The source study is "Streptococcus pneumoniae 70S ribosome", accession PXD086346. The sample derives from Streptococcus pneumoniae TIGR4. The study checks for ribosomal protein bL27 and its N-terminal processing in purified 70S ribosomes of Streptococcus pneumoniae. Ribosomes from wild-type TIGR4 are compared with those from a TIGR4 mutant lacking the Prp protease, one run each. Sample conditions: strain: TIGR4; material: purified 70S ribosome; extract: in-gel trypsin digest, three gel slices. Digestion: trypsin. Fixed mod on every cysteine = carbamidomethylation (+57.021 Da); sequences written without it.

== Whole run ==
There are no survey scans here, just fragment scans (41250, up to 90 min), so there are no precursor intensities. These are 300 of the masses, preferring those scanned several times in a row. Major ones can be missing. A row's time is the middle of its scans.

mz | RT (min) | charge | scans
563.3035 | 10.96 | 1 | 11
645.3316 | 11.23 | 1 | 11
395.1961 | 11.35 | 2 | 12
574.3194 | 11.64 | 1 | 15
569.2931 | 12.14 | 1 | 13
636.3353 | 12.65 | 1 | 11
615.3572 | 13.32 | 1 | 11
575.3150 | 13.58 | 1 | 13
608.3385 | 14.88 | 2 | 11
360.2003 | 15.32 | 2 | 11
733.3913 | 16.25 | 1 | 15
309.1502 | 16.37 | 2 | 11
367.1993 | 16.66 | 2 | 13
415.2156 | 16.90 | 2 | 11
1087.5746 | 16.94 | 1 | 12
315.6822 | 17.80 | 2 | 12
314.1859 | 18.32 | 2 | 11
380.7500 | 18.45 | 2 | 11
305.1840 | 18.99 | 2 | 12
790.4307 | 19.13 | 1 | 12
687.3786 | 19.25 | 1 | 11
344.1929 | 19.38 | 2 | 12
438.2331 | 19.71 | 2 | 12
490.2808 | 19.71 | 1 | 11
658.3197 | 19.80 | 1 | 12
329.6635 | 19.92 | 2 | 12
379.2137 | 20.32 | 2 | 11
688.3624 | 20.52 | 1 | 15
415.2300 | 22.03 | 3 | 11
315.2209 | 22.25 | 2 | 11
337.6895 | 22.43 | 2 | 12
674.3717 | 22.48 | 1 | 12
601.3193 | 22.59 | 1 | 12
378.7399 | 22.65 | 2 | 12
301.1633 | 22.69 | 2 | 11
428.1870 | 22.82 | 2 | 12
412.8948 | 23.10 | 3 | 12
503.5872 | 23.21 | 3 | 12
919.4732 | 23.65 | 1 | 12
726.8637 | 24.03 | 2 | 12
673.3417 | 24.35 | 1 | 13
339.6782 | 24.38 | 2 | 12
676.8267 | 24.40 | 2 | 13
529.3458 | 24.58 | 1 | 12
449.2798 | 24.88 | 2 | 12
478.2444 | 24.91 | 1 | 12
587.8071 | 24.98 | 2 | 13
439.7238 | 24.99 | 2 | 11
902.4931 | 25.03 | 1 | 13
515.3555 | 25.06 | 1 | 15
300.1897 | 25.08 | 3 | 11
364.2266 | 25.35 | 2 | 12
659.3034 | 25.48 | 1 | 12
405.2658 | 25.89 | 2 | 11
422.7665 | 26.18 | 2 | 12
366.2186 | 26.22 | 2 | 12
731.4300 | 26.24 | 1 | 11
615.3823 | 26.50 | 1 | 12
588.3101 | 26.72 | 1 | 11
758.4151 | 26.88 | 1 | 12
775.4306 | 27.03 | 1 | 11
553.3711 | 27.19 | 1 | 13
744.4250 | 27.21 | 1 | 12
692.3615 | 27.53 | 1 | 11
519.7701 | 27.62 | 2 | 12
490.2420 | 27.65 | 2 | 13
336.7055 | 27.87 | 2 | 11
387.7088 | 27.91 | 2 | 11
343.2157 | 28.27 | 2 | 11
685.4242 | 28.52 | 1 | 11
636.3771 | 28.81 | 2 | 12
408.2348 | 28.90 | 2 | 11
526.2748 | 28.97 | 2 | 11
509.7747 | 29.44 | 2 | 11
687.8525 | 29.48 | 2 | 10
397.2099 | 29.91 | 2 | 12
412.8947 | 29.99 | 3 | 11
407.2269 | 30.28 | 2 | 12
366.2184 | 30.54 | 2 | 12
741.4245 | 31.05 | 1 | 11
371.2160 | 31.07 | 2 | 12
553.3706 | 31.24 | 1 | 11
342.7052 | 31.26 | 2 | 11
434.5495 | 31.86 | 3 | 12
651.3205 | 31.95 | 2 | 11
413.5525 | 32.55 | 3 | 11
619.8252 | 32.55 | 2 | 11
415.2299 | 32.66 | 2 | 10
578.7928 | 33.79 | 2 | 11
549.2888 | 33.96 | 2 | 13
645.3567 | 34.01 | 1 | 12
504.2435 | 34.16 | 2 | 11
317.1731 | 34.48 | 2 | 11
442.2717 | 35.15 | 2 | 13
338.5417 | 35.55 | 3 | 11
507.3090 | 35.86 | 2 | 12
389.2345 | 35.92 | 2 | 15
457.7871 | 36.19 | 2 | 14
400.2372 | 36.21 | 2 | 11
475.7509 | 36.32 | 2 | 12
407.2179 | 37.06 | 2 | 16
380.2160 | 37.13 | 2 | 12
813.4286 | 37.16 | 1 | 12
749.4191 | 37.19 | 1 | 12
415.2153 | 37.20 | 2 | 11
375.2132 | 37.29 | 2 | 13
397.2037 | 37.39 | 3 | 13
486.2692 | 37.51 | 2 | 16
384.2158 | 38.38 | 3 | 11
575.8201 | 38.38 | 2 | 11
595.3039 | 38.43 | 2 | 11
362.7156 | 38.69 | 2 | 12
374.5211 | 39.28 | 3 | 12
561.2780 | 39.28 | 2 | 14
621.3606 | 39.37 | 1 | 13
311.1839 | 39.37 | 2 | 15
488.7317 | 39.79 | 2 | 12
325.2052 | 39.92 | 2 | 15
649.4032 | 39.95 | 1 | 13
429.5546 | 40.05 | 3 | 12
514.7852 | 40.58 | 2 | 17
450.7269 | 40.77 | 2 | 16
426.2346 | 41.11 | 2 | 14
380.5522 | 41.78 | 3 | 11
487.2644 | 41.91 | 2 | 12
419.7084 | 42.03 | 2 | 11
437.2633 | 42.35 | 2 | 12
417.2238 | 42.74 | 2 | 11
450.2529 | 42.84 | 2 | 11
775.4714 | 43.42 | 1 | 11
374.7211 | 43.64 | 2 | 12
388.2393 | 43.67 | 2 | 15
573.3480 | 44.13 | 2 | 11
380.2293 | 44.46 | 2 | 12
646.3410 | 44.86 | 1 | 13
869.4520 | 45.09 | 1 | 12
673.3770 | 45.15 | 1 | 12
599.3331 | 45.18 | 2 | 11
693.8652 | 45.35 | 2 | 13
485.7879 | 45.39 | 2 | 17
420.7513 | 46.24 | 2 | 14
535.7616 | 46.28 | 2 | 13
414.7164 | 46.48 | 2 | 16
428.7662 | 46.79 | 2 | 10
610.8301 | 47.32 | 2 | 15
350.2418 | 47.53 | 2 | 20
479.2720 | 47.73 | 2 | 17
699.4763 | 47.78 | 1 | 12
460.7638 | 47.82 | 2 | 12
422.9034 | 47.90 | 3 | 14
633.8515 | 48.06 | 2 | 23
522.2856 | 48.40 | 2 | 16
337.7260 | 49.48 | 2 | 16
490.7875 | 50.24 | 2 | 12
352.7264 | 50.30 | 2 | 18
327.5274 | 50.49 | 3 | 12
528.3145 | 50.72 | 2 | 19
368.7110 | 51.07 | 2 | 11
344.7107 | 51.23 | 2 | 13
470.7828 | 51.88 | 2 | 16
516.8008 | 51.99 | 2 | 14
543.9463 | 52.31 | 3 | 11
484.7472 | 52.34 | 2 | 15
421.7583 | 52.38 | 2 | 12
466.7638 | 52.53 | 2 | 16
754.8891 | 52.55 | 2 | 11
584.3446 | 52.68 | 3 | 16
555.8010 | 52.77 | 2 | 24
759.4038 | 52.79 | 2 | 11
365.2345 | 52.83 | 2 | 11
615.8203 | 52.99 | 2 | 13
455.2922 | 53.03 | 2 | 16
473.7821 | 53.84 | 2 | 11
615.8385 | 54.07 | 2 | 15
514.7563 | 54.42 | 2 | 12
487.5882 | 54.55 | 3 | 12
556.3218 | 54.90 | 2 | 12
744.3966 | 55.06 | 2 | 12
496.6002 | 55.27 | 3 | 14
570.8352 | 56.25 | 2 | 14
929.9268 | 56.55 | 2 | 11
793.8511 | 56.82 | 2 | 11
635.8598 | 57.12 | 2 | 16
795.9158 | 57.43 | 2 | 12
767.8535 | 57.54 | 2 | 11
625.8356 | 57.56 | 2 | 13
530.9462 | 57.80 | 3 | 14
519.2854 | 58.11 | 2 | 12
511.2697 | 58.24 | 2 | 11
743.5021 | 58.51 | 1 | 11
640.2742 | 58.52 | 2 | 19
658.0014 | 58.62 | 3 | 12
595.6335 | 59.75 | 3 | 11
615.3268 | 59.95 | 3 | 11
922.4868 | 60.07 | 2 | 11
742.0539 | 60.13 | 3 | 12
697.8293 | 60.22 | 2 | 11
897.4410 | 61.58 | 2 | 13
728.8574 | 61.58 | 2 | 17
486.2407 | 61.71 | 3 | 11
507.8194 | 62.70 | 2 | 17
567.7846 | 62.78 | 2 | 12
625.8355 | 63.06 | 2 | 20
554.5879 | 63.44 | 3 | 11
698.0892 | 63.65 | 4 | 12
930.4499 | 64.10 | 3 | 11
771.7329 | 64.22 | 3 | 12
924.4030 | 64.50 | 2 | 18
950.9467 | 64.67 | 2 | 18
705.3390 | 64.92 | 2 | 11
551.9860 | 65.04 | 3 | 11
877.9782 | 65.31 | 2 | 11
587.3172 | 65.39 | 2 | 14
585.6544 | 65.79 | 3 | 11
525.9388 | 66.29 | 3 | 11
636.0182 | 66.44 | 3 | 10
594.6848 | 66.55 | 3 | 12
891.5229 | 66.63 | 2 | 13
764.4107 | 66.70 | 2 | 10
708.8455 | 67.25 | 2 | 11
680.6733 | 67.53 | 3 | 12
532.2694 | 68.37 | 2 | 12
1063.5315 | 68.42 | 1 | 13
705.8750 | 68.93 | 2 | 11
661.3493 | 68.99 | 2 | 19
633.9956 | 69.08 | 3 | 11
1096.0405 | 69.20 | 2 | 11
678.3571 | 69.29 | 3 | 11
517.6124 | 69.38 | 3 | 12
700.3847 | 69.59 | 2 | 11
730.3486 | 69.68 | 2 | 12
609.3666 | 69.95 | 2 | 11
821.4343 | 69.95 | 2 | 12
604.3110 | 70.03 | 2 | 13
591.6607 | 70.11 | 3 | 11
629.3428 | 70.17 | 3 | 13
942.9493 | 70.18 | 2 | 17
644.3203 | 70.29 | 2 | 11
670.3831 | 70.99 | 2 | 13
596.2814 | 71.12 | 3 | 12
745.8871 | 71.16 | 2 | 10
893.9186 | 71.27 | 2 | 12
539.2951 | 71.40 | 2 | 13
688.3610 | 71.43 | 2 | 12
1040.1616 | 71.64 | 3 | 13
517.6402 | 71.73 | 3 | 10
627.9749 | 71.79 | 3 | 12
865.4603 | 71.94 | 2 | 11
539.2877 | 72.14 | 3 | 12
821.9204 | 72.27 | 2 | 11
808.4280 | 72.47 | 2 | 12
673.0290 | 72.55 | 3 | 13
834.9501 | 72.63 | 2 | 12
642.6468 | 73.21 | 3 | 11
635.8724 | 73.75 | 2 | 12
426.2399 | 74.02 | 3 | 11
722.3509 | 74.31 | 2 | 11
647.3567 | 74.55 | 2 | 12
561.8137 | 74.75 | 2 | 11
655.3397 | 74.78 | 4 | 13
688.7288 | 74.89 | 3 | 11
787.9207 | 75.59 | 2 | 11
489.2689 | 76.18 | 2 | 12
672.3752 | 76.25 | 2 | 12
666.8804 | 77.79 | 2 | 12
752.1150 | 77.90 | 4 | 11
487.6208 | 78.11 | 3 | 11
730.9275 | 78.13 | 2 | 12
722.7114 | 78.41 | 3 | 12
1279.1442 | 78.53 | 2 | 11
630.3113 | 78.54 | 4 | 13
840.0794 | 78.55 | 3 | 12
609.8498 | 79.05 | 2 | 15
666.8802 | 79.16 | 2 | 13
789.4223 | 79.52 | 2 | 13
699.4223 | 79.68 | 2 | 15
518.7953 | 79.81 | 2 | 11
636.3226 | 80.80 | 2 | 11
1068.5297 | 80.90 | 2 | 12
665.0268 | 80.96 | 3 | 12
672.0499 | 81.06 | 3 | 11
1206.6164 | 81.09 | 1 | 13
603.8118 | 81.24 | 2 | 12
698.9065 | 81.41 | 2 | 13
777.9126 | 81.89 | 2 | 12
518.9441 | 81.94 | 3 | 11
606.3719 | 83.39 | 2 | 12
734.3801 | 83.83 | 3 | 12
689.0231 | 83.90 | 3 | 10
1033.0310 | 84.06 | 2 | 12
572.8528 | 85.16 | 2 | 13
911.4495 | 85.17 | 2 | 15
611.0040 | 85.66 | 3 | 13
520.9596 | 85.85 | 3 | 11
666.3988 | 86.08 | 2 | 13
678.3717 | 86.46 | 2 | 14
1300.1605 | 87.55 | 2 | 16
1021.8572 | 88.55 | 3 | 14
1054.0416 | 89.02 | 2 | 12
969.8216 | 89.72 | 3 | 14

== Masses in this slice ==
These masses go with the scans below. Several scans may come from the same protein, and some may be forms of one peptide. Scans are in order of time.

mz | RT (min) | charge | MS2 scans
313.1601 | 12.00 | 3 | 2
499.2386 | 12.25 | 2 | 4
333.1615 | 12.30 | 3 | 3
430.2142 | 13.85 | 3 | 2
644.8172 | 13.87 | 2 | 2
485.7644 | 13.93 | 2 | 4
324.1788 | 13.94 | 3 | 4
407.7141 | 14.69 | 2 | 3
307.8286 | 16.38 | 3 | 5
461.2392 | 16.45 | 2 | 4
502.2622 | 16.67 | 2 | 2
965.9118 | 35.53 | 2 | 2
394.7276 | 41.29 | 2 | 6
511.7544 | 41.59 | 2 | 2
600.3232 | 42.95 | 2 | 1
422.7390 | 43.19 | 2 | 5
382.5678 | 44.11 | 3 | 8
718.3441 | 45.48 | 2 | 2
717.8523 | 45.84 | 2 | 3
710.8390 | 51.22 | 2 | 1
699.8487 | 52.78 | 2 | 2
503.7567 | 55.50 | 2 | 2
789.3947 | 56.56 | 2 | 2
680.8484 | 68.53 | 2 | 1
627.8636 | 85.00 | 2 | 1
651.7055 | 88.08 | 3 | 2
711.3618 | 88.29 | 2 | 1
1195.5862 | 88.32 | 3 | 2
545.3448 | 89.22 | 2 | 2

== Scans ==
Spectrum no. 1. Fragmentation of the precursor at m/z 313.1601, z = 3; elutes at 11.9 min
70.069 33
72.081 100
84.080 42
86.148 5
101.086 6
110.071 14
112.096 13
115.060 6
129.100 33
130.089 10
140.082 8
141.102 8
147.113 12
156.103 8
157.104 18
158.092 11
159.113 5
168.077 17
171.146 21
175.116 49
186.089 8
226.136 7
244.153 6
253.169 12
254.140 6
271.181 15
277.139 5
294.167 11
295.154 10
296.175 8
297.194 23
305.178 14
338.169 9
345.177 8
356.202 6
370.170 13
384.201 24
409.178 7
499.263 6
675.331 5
What it could be:
1) VVSDKM[Oxidation]DK (very likely)
Peak identities: 72.081 = immonium V | 84.080 = immonium K-NH3 | 130.089 = y1-NH3+ | 147.113 = y1+ | 171.146 = a2+ | 338.169 = y6-CH4SO++ | 345.177 = y3-CH4SO+ | 370.170 = y6++ | 409.178 = y3+ | 675.331 = y6-CH4SO+

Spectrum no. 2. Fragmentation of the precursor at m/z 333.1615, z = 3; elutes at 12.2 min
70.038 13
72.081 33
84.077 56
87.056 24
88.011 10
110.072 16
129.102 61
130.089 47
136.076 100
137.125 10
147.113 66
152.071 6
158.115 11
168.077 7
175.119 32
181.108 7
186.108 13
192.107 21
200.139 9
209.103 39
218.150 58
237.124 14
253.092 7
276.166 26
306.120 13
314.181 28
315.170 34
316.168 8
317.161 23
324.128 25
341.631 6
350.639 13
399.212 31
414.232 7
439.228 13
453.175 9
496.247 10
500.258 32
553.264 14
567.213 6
What it could be:
1) AHDENNVAK (near certain)
Peak identities: 72.081 = immonium V | 87.056 = immonium N | 110.072 = immonium H | 129.102 = y1-H2O+ | 147.113 = y1+ | 181.108 = a2+ | 200.139 = y2-H2O+ | 209.103 = b2+ | 218.150 = y2+ | 306.120 = b3-H2O+ | 324.128 = b3+ | 414.232 = y4-NH3+ | 453.175 = b4+ | 567.213 = b5+

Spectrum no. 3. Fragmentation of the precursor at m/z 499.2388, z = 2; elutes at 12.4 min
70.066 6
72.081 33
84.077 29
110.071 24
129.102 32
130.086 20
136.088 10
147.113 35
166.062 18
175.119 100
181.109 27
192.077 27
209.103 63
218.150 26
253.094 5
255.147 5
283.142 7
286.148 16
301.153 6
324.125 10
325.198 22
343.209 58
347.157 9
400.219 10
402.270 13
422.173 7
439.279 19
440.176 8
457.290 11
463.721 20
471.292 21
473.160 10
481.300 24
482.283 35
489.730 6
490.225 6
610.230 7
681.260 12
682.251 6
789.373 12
The same neutral mass as scan 2, at another charge and at about the same time. The peaks in common include scan 2's b2+, y1+ and y2+.
What it could be:
1) AHDENNVAK (near certain)
Peak identities: 72.081 = immonium V | 110.071 = immonium H | 129.102 = y1-H2O+ | 130.086 = y1-NH3+ | 147.113 = y1+ | 181.109 = a2+ | 209.103 = b2+ | 218.150 = y2+ | 463.721 = y8++ | 473.160 = int DENN | 681.260 = b6+ | 789.373 = y7+

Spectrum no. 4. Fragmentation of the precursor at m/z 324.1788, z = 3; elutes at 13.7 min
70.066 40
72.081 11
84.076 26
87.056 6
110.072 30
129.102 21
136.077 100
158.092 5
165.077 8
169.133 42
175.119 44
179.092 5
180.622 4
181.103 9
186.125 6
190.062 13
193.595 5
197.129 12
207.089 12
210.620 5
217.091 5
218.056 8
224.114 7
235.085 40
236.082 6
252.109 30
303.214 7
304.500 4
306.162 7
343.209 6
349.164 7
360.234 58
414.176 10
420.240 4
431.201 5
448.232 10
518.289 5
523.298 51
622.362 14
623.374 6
What it could be:
1) NHPVYGKR (near certain)
Peak identities: 70.066 = immonium P | 72.081 = immonium V | 87.056 = a1+ | 110.072 = immonium H | 136.077 = immonium Y | 158.092 = y1-NH3+ | 169.133 = int PV-CO | 175.119 = y1+ | 180.622 = y3++ | 186.125 = int GK | 197.129 = int PV | 224.114 = a2+ | 235.085 = b2-NH3+ | 252.109 = b2+ | 303.214 = y2+ | 343.209 = y3-NH3+ | 349.164 = b3+ | 360.234 = y3+ | 431.201 = b4-NH3+ | 448.232 = b4+ | 523.298 = y4+ | 622.362 = y5+

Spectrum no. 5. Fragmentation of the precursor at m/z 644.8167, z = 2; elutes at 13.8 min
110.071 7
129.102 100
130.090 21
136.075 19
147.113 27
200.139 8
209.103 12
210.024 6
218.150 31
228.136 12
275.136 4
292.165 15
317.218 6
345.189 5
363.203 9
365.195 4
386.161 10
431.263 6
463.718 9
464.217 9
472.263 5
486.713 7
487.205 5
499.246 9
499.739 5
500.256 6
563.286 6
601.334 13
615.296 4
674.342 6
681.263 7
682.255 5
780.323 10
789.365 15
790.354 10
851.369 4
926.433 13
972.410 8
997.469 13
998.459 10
Compared with scan 3, this peptide measures about 291.16 Da heavier. Recurring here: that scan's y1+, y2+, y7+ and y8++. Moved by the same mass: scan 3's b2+ to 500.256 (b4+ here), b6+ to 972.410 (b8+ here).
What it could be:
1) YKAHDENNVAK (near certain)
Peak identities: 110.071 = immonium H | 129.102 = y1-H2O+ | 136.075 = immonium Y | 147.113 = y1+ | 200.139 = y2-H2O+ | 209.103 = int AH | 218.150 = y2+ | 275.136 = b2-NH3+ | 292.165 = b2+ | 317.218 = y3+ | 345.189 = b3-H2O+ | 363.203 = b3+ | 431.263 = y4+ | 463.718 = y8++ | 464.217 = y8++ isotope | 472.263 = a4+ | 486.713 = b8++ | 500.256 = b4+ | 563.286 = y10++ | 615.296 = b5+ | 674.342 = y6+ | 789.365 = y7+ | 926.433 = y8+ | 972.410 = b8+ | 997.469 = y9+

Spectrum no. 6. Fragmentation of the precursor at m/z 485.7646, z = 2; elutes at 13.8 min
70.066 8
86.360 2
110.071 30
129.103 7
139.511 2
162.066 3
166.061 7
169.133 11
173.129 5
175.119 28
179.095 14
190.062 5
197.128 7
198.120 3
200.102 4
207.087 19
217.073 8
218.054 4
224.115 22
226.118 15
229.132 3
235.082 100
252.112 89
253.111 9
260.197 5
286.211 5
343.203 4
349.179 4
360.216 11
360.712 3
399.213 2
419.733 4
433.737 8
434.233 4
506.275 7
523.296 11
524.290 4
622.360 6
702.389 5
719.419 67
Same neutral mass as scan 4, in a different charge state and at about the same time. Recurring here: that scan's b2+, y1+, y4+ and y5+.
What it could be:
1) NHPVYGKR (near certain)
Peak identities: 70.066 = immonium P | 110.071 = immonium H | 169.133 = int PV-CO | 175.119 = y1+ | 197.128 = int PV | 224.115 = a2+ | 235.082 = b2-NH3+ | 252.112 = b2+ | 343.203 = y3-NH3+ | 360.216 = y6++ | 506.275 = y4-NH3+ | 523.296 = y4+ | 622.360 = y5+ | 702.389 = y6-NH3+ | 719.419 = y6+

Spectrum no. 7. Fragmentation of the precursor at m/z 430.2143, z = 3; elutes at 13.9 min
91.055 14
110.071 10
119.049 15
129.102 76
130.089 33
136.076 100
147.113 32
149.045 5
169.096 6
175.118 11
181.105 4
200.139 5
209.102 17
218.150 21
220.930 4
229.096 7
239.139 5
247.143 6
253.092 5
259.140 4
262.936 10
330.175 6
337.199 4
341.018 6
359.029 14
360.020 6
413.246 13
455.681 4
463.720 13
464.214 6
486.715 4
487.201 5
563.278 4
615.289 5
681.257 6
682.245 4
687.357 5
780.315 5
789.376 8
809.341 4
Same neutral mass as scan 5, at another charge and at about the same time. The peaks in common include that scan's b5+, b8++, y1+, y2+, y7+ and y8++.
What it could be:
1) YKAHDENNVAK (near certain)
Peak identities: 110.071 = immonium H | 129.102 = y1-H2O+ | 136.076 = immonium Y | 147.113 = y1+ | 200.139 = y2-H2O+ | 218.150 = y2+ | 337.199 = int KAH | 463.720 = y8++ | 486.715 = b8++ | 615.289 = b5+ | 789.376 = y7+

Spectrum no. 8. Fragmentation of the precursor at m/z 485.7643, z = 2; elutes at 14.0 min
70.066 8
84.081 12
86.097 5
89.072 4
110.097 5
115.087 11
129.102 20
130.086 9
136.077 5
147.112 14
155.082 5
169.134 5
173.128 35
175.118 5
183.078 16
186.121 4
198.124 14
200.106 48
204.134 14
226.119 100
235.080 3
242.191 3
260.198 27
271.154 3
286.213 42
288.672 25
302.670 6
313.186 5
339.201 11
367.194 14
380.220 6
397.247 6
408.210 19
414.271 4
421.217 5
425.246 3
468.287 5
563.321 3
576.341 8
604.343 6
What it could be:
1) RNHPVYGK (near certain)
Peak identities: 70.066 = immonium P | 84.081 = immonium K-NH3 | 129.102 = y1-H2O+ | 130.086 = y1-NH3+ | 136.077 = immonium Y | 147.112 = y1+ | 204.134 = y2+ | 271.154 = b2+ | 302.670 = b5++ | 367.194 = y3+ | 380.220 = a3+ | 408.210 = b3+ | 563.321 = y5+ | 576.341 = a5+ | 604.343 = b5+

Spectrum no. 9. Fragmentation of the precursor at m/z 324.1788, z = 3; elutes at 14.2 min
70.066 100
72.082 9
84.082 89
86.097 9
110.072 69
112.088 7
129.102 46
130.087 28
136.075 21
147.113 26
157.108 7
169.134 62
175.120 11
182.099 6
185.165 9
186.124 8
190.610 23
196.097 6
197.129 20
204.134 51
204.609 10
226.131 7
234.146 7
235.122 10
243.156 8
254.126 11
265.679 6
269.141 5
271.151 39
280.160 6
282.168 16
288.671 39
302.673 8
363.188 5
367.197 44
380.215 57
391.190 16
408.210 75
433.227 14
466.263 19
The same neutral mass as scan 8, at another charge and at about the same time. The peaks in common include scan 8's b2+, b3+, b5++, y1+, y2+ and y3+.
What it could be:
1) RNHPVYGK (near certain)
Peak identities: 70.066 = immonium P | 72.082 = immonium V | 84.082 = immonium K-NH3 | 110.072 = immonium H | 112.088 = immonium R-NH3 | 129.102 = y1-H2O+ | 130.087 = y1-NH3+ | 136.075 = immonium Y | 147.113 = y1+ | 169.134 = int PV-CO | 186.124 = y2-H2O+ | 196.097 = b3-NH3++ | 197.129 = int PV | 204.134 = y2+ | 204.609 = b3++ | 243.156 = a2+ | 254.126 = b2-NH3+ | 271.151 = b2+ | 282.168 = y5++ | 302.673 = b5++ | 367.197 = y3+ | 380.215 = a3+ | 391.190 = b3-NH3+ | 408.210 = b3+ | 466.263 = y4+

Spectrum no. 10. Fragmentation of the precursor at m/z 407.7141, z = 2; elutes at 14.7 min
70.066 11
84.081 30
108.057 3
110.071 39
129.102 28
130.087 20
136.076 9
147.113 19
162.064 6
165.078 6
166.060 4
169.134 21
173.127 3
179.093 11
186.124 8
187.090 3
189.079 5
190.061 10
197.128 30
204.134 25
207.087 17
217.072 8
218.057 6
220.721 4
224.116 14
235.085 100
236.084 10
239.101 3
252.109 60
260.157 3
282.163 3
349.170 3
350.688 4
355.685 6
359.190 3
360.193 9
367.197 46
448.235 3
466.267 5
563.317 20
Relative to scan 8, this peptide measures about 156.10 Da lighter. Shared peaks include scan 8's y1+, y2+, y3+ and y5+. Shifted by that mass: that scan's b3+ to 252.109 (b2+ here), b5+ to 448.235 (b4+ here).
What it could be:
1) NHPVYGK (near certain)
Peak identities: 70.066 = immonium P | 84.081 = immonium K-NH3 | 110.071 = immonium H | 129.102 = y1-H2O+ | 130.087 = y1-NH3+ | 136.076 = immonium Y | 147.113 = y1+ | 169.134 = int PV-CO | 186.124 = y2-H2O+ | 197.128 = int PV | 204.134 = y2+ | 224.116 = a2+ | 235.085 = b2-NH3+ | 252.109 = b2+ | 282.163 = y5++ | 350.688 = y6++ | 360.193 = int PVY | 367.197 = y3+ | 448.235 = b4+ | 466.267 = y4+ | 563.317 = y5+

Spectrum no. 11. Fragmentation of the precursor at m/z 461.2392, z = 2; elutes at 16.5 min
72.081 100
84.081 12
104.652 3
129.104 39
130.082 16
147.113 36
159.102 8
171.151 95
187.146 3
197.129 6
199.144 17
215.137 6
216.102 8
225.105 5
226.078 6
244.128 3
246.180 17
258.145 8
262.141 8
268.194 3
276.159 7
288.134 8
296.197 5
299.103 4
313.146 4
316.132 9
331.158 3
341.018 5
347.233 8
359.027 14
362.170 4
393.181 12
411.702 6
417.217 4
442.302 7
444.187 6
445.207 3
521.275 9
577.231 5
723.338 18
Compared with scan 1, the neutral mass is about 15.99 Da lighter. Shared peaks include that scan's y1+. Moved by the same mass, divided by the ion's charge: scan 1's y3+ to 393.181, y6++ to 362.170.
What it could be:
1) VVSDKMDK (near certain)
Peak identities: 72.081 = immonium V | 84.081 = immonium K-NH3 | 147.113 = y1+ | 171.151 = a2+ | 199.144 = b2+ | 244.128 = y2-H2O+ | 262.141 = y2+ | 362.170 = y6++ | 393.181 = y3+ | 411.702 = y7++ | 521.275 = y4+ | 723.338 = y6+

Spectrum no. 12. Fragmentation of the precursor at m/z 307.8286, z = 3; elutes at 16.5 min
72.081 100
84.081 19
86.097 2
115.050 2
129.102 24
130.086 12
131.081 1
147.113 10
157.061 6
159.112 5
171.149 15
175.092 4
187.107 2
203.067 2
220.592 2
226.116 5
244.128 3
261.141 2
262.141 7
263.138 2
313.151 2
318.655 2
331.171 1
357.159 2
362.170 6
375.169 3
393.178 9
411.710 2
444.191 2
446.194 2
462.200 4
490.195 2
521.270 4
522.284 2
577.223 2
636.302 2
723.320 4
Same neutral mass as scan 11, at another charge and at about the same time. The peaks in common include that scan's y1+, y2+, y3+, y4+, y6++ and y7++.
What it could be:
1) VVSDKMDK (near certain)
Peak identities: 72.081 = immonium V | 84.081 = immonium K-NH3 | 129.102 = y1-H2O+ | 130.086 = y1-NH3+ | 147.113 = y1+ | 159.112 = int VS-CO | 171.149 = a2+ | 187.107 = int VS | 203.067 = int SD | 244.128 = y2-H2O+ | 261.141 = y4++ | 262.141 = y2+ | 318.655 = y5++ | 362.170 = y6++ | 375.169 = y3-H2O+ | 393.178 = y3+ | 411.710 = y7++ | 462.200 = int SDKM | 490.195 = int DKMD | 521.270 = y4+ | 636.302 = y5+

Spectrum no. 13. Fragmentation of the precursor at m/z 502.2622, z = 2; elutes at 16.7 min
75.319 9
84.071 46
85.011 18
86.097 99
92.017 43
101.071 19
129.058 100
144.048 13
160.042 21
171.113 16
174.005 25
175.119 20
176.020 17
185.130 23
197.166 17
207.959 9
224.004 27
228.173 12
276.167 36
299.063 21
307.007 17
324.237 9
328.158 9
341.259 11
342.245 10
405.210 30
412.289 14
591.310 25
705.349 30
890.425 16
What it could be:
1) IGQNSVETR (near certain)
Peak identities: 86.097 = immonium L/I | 101.071 = immonium Q | 171.113 = b2+ | 175.119 = y1+ | 276.167 = y2+ | 405.210 = y3+ | 591.310 = y5+ | 705.349 = y6+

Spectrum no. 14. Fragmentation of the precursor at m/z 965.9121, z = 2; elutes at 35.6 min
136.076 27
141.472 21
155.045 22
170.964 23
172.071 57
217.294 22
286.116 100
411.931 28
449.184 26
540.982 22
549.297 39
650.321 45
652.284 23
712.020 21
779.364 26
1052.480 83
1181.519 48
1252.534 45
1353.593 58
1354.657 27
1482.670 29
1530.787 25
What it could be:
1) NGNYETAEGSEETSSEVK (near certain)
Peak identities: 136.076 = immonium Y | 155.045 = b2-NH3+ | 172.071 = b2+ | 286.116 = b3+ | 449.184 = b4+ | 549.297 = y5+ | 779.364 = y7+ | 1052.480 = y10+ | 1181.519 = y11+ | 1252.534 = y12+ | 1353.593 = y13+ | 1482.670 = y14+

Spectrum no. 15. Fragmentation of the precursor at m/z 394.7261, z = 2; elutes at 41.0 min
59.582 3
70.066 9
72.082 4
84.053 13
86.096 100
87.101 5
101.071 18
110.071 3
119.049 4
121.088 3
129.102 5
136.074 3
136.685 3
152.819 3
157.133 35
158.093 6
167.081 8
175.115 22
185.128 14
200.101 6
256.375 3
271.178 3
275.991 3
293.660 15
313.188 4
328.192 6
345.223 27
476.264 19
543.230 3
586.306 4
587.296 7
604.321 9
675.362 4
What it could be:
1) LAQMGLR (near certain)
Peak identities: 86.096 = immonium L/I | 87.101 = immonium L/I isotope | 101.071 = immonium Q | 157.133 = a2+ | 158.093 = y1-NH3+ | 185.128 = b2+ | 200.101 = int AQ | 271.178 = y2-NH3+ | 313.188 = b3+ | 345.223 = y3+ | 476.264 = y4+ | 587.296 = y5-NH3+ | 604.321 = y5+ | 675.362 = y6+

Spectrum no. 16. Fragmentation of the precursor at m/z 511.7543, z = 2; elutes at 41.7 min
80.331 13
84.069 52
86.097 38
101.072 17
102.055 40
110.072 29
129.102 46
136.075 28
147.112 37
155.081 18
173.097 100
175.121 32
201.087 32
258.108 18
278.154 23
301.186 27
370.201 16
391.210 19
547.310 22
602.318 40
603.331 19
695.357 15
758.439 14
What it could be:
1) AEGAM[Oxidation]GLVMK (very likely)
Peak identities: 86.097 = immonium L/I | 102.055 = immonium E | 129.102 = y1-H2O+ | 147.112 = y1+ | 201.087 = b2+ | 258.108 = b3+ | 278.154 = y2+

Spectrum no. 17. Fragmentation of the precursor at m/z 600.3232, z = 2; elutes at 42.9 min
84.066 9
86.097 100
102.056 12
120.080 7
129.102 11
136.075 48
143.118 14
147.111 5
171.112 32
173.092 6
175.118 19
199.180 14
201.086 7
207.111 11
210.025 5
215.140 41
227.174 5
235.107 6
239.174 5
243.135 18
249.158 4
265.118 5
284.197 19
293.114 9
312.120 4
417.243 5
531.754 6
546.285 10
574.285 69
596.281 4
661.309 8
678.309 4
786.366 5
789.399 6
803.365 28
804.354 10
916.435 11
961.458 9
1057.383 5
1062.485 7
What it could be:
1) AVILGGDPSSGAR (very likely)
Peak identities: 86.097 = immonium L/I | 143.118 = a2+ | 171.112 = b2+ | 175.118 = y1+ | 199.180 = int IL-CO | 227.174 = int IL | 284.197 = b3+ | 574.285 = y6+ | 803.365 = y9+ | 916.435 = y10+
Probable co-eluting peptide: LEEAYETGDKDEIER (3+, m/z 599.61): 243.135 = b2+ | 417.243 = y3+ | 546.285 = y4+ | 661.309 = y5+ | 961.458 = y8+

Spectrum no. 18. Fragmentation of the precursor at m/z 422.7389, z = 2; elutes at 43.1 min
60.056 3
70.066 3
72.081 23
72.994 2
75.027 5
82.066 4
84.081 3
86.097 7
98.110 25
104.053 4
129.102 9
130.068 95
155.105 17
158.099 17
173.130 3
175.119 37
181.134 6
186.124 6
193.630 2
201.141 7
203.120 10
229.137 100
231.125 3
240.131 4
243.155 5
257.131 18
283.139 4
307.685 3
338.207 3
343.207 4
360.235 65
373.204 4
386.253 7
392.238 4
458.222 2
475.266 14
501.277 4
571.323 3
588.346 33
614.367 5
What it could be: no confident match

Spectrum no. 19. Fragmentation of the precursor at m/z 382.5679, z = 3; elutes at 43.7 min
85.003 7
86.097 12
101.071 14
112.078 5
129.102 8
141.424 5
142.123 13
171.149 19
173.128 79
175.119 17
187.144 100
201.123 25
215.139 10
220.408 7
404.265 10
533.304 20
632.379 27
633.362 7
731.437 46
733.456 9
What it could be:
1) TITVVVETKR (near certain)
Peak identities: 86.097 = immonium L/I | 173.128 = int TV-CO | 175.119 = y1+ | 187.144 = a2+ | 201.123 = int TV | 215.139 = b2+ | 404.265 = y3+ | 533.304 = y4+ | 632.379 = y5+ | 731.437 = y6+

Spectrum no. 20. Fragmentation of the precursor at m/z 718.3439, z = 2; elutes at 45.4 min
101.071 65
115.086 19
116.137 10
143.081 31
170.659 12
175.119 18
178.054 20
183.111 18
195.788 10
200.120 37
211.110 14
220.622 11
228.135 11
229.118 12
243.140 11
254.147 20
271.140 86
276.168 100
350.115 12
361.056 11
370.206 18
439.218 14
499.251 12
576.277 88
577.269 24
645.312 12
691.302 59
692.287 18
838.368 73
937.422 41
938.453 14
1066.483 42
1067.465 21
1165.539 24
What it could be:
1) AAQVEVFN[Deamidated]GQDTR (near certain)
Peak identities: 101.071 = immonium Q | 115.086 = a2+ | 143.081 = b2+ | 175.119 = y1+ | 211.110 = int VE-H2O | 228.135 = int QV | 229.118 = int VE | 271.140 = b3+ | 276.168 = y2+ | 370.206 = b4+ | 499.251 = b5+ | 576.277 = y5+ | 691.302 = y6+ | 838.368 = y7+ | 937.422 = y8+ | 1066.483 = y9+ | 1165.539 = y10+

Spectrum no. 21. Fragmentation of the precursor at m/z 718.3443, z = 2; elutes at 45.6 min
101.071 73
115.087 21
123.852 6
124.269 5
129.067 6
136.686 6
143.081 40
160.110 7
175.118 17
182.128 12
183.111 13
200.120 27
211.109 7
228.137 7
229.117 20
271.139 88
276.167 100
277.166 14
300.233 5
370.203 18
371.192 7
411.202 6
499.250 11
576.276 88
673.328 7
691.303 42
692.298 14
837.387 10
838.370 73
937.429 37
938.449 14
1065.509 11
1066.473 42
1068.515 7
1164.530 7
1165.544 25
The same precursor as scan 20 and at about the same time. Recurring here: that scan's y1+, y2+, y5+, y6+, y7+, y8+, y9+ and y10+.
What it could be:
1) AAQVEVFN[Deamidated]GQDTR (near certain)
Peak identities: 101.071 = immonium Q | 115.087 = a2+ | 143.081 = b2+ | 175.118 = y1+ | 211.109 = int VE-H2O | 229.117 = int VE | 271.139 = b3+ | 276.167 = y2+ | 370.203 = b4+ | 499.250 = b5+ | 576.276 = y5+ | 691.303 = y6+ | 838.370 = y7+ | 937.429 = y8+ | 1066.473 = y9+ | 1165.544 = y10+

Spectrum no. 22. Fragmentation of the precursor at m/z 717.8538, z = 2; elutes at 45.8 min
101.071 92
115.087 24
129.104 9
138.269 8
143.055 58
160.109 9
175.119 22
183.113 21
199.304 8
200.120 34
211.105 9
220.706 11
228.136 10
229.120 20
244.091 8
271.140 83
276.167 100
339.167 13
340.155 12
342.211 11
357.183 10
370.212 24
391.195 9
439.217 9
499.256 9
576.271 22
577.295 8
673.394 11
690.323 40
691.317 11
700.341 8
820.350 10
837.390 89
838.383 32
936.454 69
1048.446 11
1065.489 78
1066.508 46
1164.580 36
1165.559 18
Compared with scan 20, the neutral mass is about 0.98 Da lighter. Recurring here: scan 20's b3+, b4+, b5+, y1+, y2+ and y5+. Shifted by that mass: scan 20's y6+ to 690.323, y7+ to 837.390, y8+ to 936.454, y9+ to 1065.489, y10+ to 1164.580.
What it could be:
1) AAQVEVFNGQDTR (near certain)
Peak identities: 101.071 = immonium Q | 115.087 = a2+ | 175.119 = y1+ | 228.136 = int QV | 229.120 = int VE | 244.091 = int QD | 271.140 = b3+ | 276.167 = y2+ | 342.211 = a4+ | 370.212 = b4+ | 391.195 = y3+ | 499.256 = b5+ | 576.271 = y5+ | 690.323 = y6+ | 820.350 = y7-NH3+ | 837.390 = y7+ | 936.454 = y8+ | 1065.489 = y9+ | 1164.580 = y10+

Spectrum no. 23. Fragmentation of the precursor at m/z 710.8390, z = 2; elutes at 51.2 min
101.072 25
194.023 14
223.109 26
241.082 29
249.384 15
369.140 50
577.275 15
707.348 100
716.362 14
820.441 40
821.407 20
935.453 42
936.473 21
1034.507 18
What it could be:
1) EEQVDLPSYANR (very likely)
Peak identities: 101.072 = immonium Q | 241.082 = b2-H2O+ | 369.140 = b3-H2O+ | 707.348 = y6+ | 820.441 = y7+ | 935.453 = y8+ | 1034.507 = y9+

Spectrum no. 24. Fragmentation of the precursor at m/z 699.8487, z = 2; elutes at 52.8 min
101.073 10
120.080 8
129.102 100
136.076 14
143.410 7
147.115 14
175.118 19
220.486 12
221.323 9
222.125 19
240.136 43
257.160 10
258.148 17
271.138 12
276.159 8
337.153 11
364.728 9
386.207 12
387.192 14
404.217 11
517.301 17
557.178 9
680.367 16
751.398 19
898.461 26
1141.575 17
What it could be:
1) EKNEFAYLQEK (near certain)
Peak identities: 101.073 = immonium Q | 120.080 = immonium F | 129.102 = y1-H2O+ | 136.076 = immonium Y | 147.115 = y1+ | 240.136 = b2-H2O+ | 258.148 = b2+ | 276.159 = y2+ | 386.207 = y3-H2O+ | 387.192 = y3-NH3+ | 404.217 = y3+ | 517.301 = y4+ | 680.367 = y5+ | 751.398 = y6+ | 898.461 = y7+ | 1141.575 = y9+

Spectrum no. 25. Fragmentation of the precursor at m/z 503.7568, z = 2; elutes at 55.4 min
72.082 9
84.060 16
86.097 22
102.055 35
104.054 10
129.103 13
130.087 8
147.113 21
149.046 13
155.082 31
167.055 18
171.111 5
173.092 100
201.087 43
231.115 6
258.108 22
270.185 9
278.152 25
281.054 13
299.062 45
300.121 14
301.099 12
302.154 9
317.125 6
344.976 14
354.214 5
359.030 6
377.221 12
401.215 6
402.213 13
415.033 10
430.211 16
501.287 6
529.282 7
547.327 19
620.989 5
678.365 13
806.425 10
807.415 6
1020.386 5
Relative to scan 16, this peptide measures about 16.00 Da lighter. Shared peaks include scan 16's b2+, b3+, y1+ and y2+.
What it could be:
1) AEGAMGLVMK (near certain)
Peak identities: 72.082 = immonium V | 86.097 = immonium L/I | 102.055 = immonium E | 104.054 = immonium M | 129.103 = y1-H2O+ | 130.087 = y1-NH3+ | 147.113 = y1+ | 171.111 = int GL | 173.092 = a2+ | 201.087 = b2+ | 231.115 = int VM | 258.108 = b3+ | 278.152 = y2+ | 302.154 = int MGL | 317.125 = int GAMG | 377.221 = y3+ | 547.327 = y5+ | 678.365 = y6+ | 806.425 = y8+

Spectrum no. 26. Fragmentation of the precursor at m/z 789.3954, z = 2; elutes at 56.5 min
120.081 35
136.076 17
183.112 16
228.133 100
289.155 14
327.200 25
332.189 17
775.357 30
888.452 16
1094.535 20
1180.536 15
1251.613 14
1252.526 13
What it could be:
1) LNVAYELGEQEGQK (very likely)
Peak identities: 136.076 = immonium Y | 228.133 = b2+ | 327.200 = b3+ | 332.189 = y3+ | 775.357 = y7+ | 888.452 = y8+ | 1180.536 = y10+

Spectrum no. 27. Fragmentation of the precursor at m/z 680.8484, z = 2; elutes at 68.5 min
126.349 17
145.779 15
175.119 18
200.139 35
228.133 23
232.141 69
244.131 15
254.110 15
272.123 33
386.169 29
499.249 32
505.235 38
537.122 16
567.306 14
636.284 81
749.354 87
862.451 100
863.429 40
What it could be:
1) DGVNILIMGTDGR (near certain)
Peak identities: 175.119 = y1+ | 200.139 = int NI-CO | 228.133 = int NI | 232.141 = y2+ | 244.131 = a3+ | 254.110 = b3-H2O+ | 272.123 = b3+ | 386.169 = b4+ | 499.249 = b5+ | 505.235 = y5+ | 636.284 = y6+ | 749.354 = y7+ | 862.451 = y8+

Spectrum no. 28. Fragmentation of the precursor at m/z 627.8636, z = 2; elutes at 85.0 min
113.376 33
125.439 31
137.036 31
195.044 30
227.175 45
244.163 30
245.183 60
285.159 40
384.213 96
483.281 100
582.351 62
What it could be:
1) [Acetyl]-LVEVVEEAVII (toss-up)
Peak identities: 227.175 = a2+ | 245.183 = y2+ | 384.213 = b3+ | 483.281 = b4+ | 582.351 = b5+

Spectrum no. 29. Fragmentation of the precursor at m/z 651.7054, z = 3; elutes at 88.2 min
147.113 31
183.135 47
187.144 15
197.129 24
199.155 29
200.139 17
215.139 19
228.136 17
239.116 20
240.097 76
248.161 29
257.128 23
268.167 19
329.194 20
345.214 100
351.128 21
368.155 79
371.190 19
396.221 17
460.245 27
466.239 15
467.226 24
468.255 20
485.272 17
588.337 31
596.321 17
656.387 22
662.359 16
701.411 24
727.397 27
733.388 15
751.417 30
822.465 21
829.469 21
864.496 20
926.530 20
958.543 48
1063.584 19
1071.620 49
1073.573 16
What it could be:
1) QQQVLTAILEQIKDPTK (near certain)
Peak identities: 147.113 = y1+ | 187.144 = int LT-CO | 197.129 = int LT-H2O | 200.139 = int QV-CO | 215.139 = int LT | 228.136 = int QV | 239.116 = b2-H2O+ | 240.097 = b2-NH3+ | 248.161 = y2+ | 257.128 = b2+ | 345.214 = y3+ | 368.155 = b3-NH3+ | 460.245 = y4+ | 466.239 = b4-H2O+ | 467.226 = b4-NH3+ | 485.272 = int QIKD | 588.337 = y5+ | 701.411 = y6+ | 751.417 = b7-H2O+ | 829.469 = y7+ | 864.496 = b8-H2O+ | 1071.620 = y9+

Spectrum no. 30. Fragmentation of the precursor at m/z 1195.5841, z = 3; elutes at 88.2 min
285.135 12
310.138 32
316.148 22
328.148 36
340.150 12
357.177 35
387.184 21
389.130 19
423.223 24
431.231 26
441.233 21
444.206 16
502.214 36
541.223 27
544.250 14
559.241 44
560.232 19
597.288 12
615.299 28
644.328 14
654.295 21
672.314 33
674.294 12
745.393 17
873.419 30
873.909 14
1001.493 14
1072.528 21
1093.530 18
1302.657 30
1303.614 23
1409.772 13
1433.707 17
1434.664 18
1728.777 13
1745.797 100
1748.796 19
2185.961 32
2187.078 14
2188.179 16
What it could be:
1) SDIQDILDSGEIIPETLPSQMTEAQQNTVHFK (very likely)
Peak identities: 310.138 = int PET-H2O | 316.148 = b3+ | 328.148 = int PET | 357.177 = int DIQ | 387.184 = int SGEI | 389.130 = int DSGE | 441.233 = int IPET | 444.206 = b4+ | 541.223 = b5-H2O+ | 559.241 = b5+ | 672.314 = b6+ | 745.393 = y6+ | 873.419 = y15++ | 1093.530 = y19++ | 1302.657 = y11+ | 1433.707 = y12+ | 1728.777 = y15-NH3+ | 1745.797 = y15+

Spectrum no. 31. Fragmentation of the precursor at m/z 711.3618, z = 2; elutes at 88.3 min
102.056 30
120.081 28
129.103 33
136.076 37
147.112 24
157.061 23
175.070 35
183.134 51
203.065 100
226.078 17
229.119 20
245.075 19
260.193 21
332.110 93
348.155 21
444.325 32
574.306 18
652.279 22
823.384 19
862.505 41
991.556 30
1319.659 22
What it could be:
1) SDEVEAAFEALIK (near certain)
Peak identities: 102.056 = immonium E | 120.081 = immonium F | 129.103 = y1-H2O+ | 147.112 = y1+ | 175.070 = a2+ | 203.065 = b2+ | 229.119 = int EV | 245.075 = int DE | 260.193 = y2+ | 332.110 = b3+ | 348.155 = int AFE | 444.325 = y4+ | 862.505 = y8+ | 991.556 = y9+

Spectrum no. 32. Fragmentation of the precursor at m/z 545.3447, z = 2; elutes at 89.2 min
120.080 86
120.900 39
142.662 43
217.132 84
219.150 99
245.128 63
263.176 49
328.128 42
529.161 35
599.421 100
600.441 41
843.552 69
What it could be:
1) FVPFVVILR (very likely)
Peak identities: 120.080 = immonium F | 217.132 = int PF-CO | 219.150 = a2+ | 245.128 = int PF | 599.421 = y5+ | 843.552 = y7+

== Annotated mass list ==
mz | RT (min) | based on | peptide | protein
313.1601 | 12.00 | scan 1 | VVSDKM[Oxidation]DK | rpsQ
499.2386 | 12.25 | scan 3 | AHDENNVAK | rpsQ
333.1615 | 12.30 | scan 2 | AHDENNVAK | rpsQ
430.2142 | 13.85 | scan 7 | YKAHDENNVAK | rpsQ
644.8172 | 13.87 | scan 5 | YKAHDENNVAK | rpsQ
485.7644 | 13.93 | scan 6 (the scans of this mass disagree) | NHPVYGKR | rpsQ
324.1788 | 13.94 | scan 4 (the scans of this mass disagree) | NHPVYGKR | rpsQ
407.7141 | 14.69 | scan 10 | NHPVYGK | rpsQ
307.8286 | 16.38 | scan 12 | VVSDKMDK | rpsQ
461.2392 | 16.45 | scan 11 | VVSDKMDK | rpsQ
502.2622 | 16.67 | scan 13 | IGQNSVETR | Regulatory protein MsrR (A0A0H2UQH2)
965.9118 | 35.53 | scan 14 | NGNYETAEGSEETSSEVK | exp5
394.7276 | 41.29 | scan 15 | LAQMGLR | Regulatory protein MsrR (A0A0H2UQH2)
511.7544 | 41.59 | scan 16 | AEGAM[Oxidation]GLVMK | exp5
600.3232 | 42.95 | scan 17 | AVILGGDPSSGAR | ply
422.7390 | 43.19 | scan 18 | not assigned | -
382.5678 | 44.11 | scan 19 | TITVVVETKR | rpsQ
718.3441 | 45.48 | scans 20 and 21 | AAQVEVFN[Deamidated]GQDTR | Regulatory protein MsrR (A0A0H2UQH2)
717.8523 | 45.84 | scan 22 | AAQVEVFNGQDTR | Regulatory protein MsrR (A0A0H2UQH2)
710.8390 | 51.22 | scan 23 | EEQVDLPSYANR | Regulatory protein MsrR (A0A0H2UQH2)
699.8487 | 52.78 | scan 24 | EKNEFAYLQEK | Regulatory protein MsrR (A0A0H2UQH2)
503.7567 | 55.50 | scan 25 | AEGAMGLVMK | exp5
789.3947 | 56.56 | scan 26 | LNVAYELGEQEGQK | Regulatory protein MsrR (A0A0H2UQH2)
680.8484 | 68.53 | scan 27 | DGVNILIMGTDGR | Regulatory protein MsrR (A0A0H2UQH2)
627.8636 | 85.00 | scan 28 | [Acetyl]-LVEVVEEAVII (only a guess) | rpsQ, if the peptide is right
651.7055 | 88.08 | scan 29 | QQQVLTAILEQIKDPTK | Regulatory protein MsrR (A0A0H2UQH2)
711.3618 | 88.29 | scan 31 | SDEVEAAFEALIK | ply
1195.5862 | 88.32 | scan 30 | SDIQDILDSGEIIPETLPSQMTEAQQNTVHFK | exp5
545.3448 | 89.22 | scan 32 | FVPFVVILR | exp5

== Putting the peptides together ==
- Scans 1, 2, 3, 4, 5, 6, 7, 8, 9, 10, 11, 12 and 19: 7 peptides of Small ribosomal subunit protein uS17 (rpsQ, P0A4B3). These scans cover residues 13-38 and 45-55 of its 86 residues. Scan 28 may belong here too.
- Scans 13, 15, 20, 21, 22, 23, 24, 26, 27 and 29: 8 peptides of Regulatory protein MsrR (SP_1368, A0A0H2UQH2). These scans cover residues 29-39, 56-67, 129-163, 209-222, 329-345 and 418-424 of its 424 residues.
- Scans 14, 16, 25, 30 and 32: 4 peptides of PTS system glucose-specific EIICBA component (exp5, P35595). These scans cover residues 184-192, 452-469, 517-526 and 543-574 of its 726 residues.
- Scans 17 and 31: 2 peptides of Pneumolysin (ply, P0C2J9). These scans cover residues 256-268 and 289-301 of its 471 residues.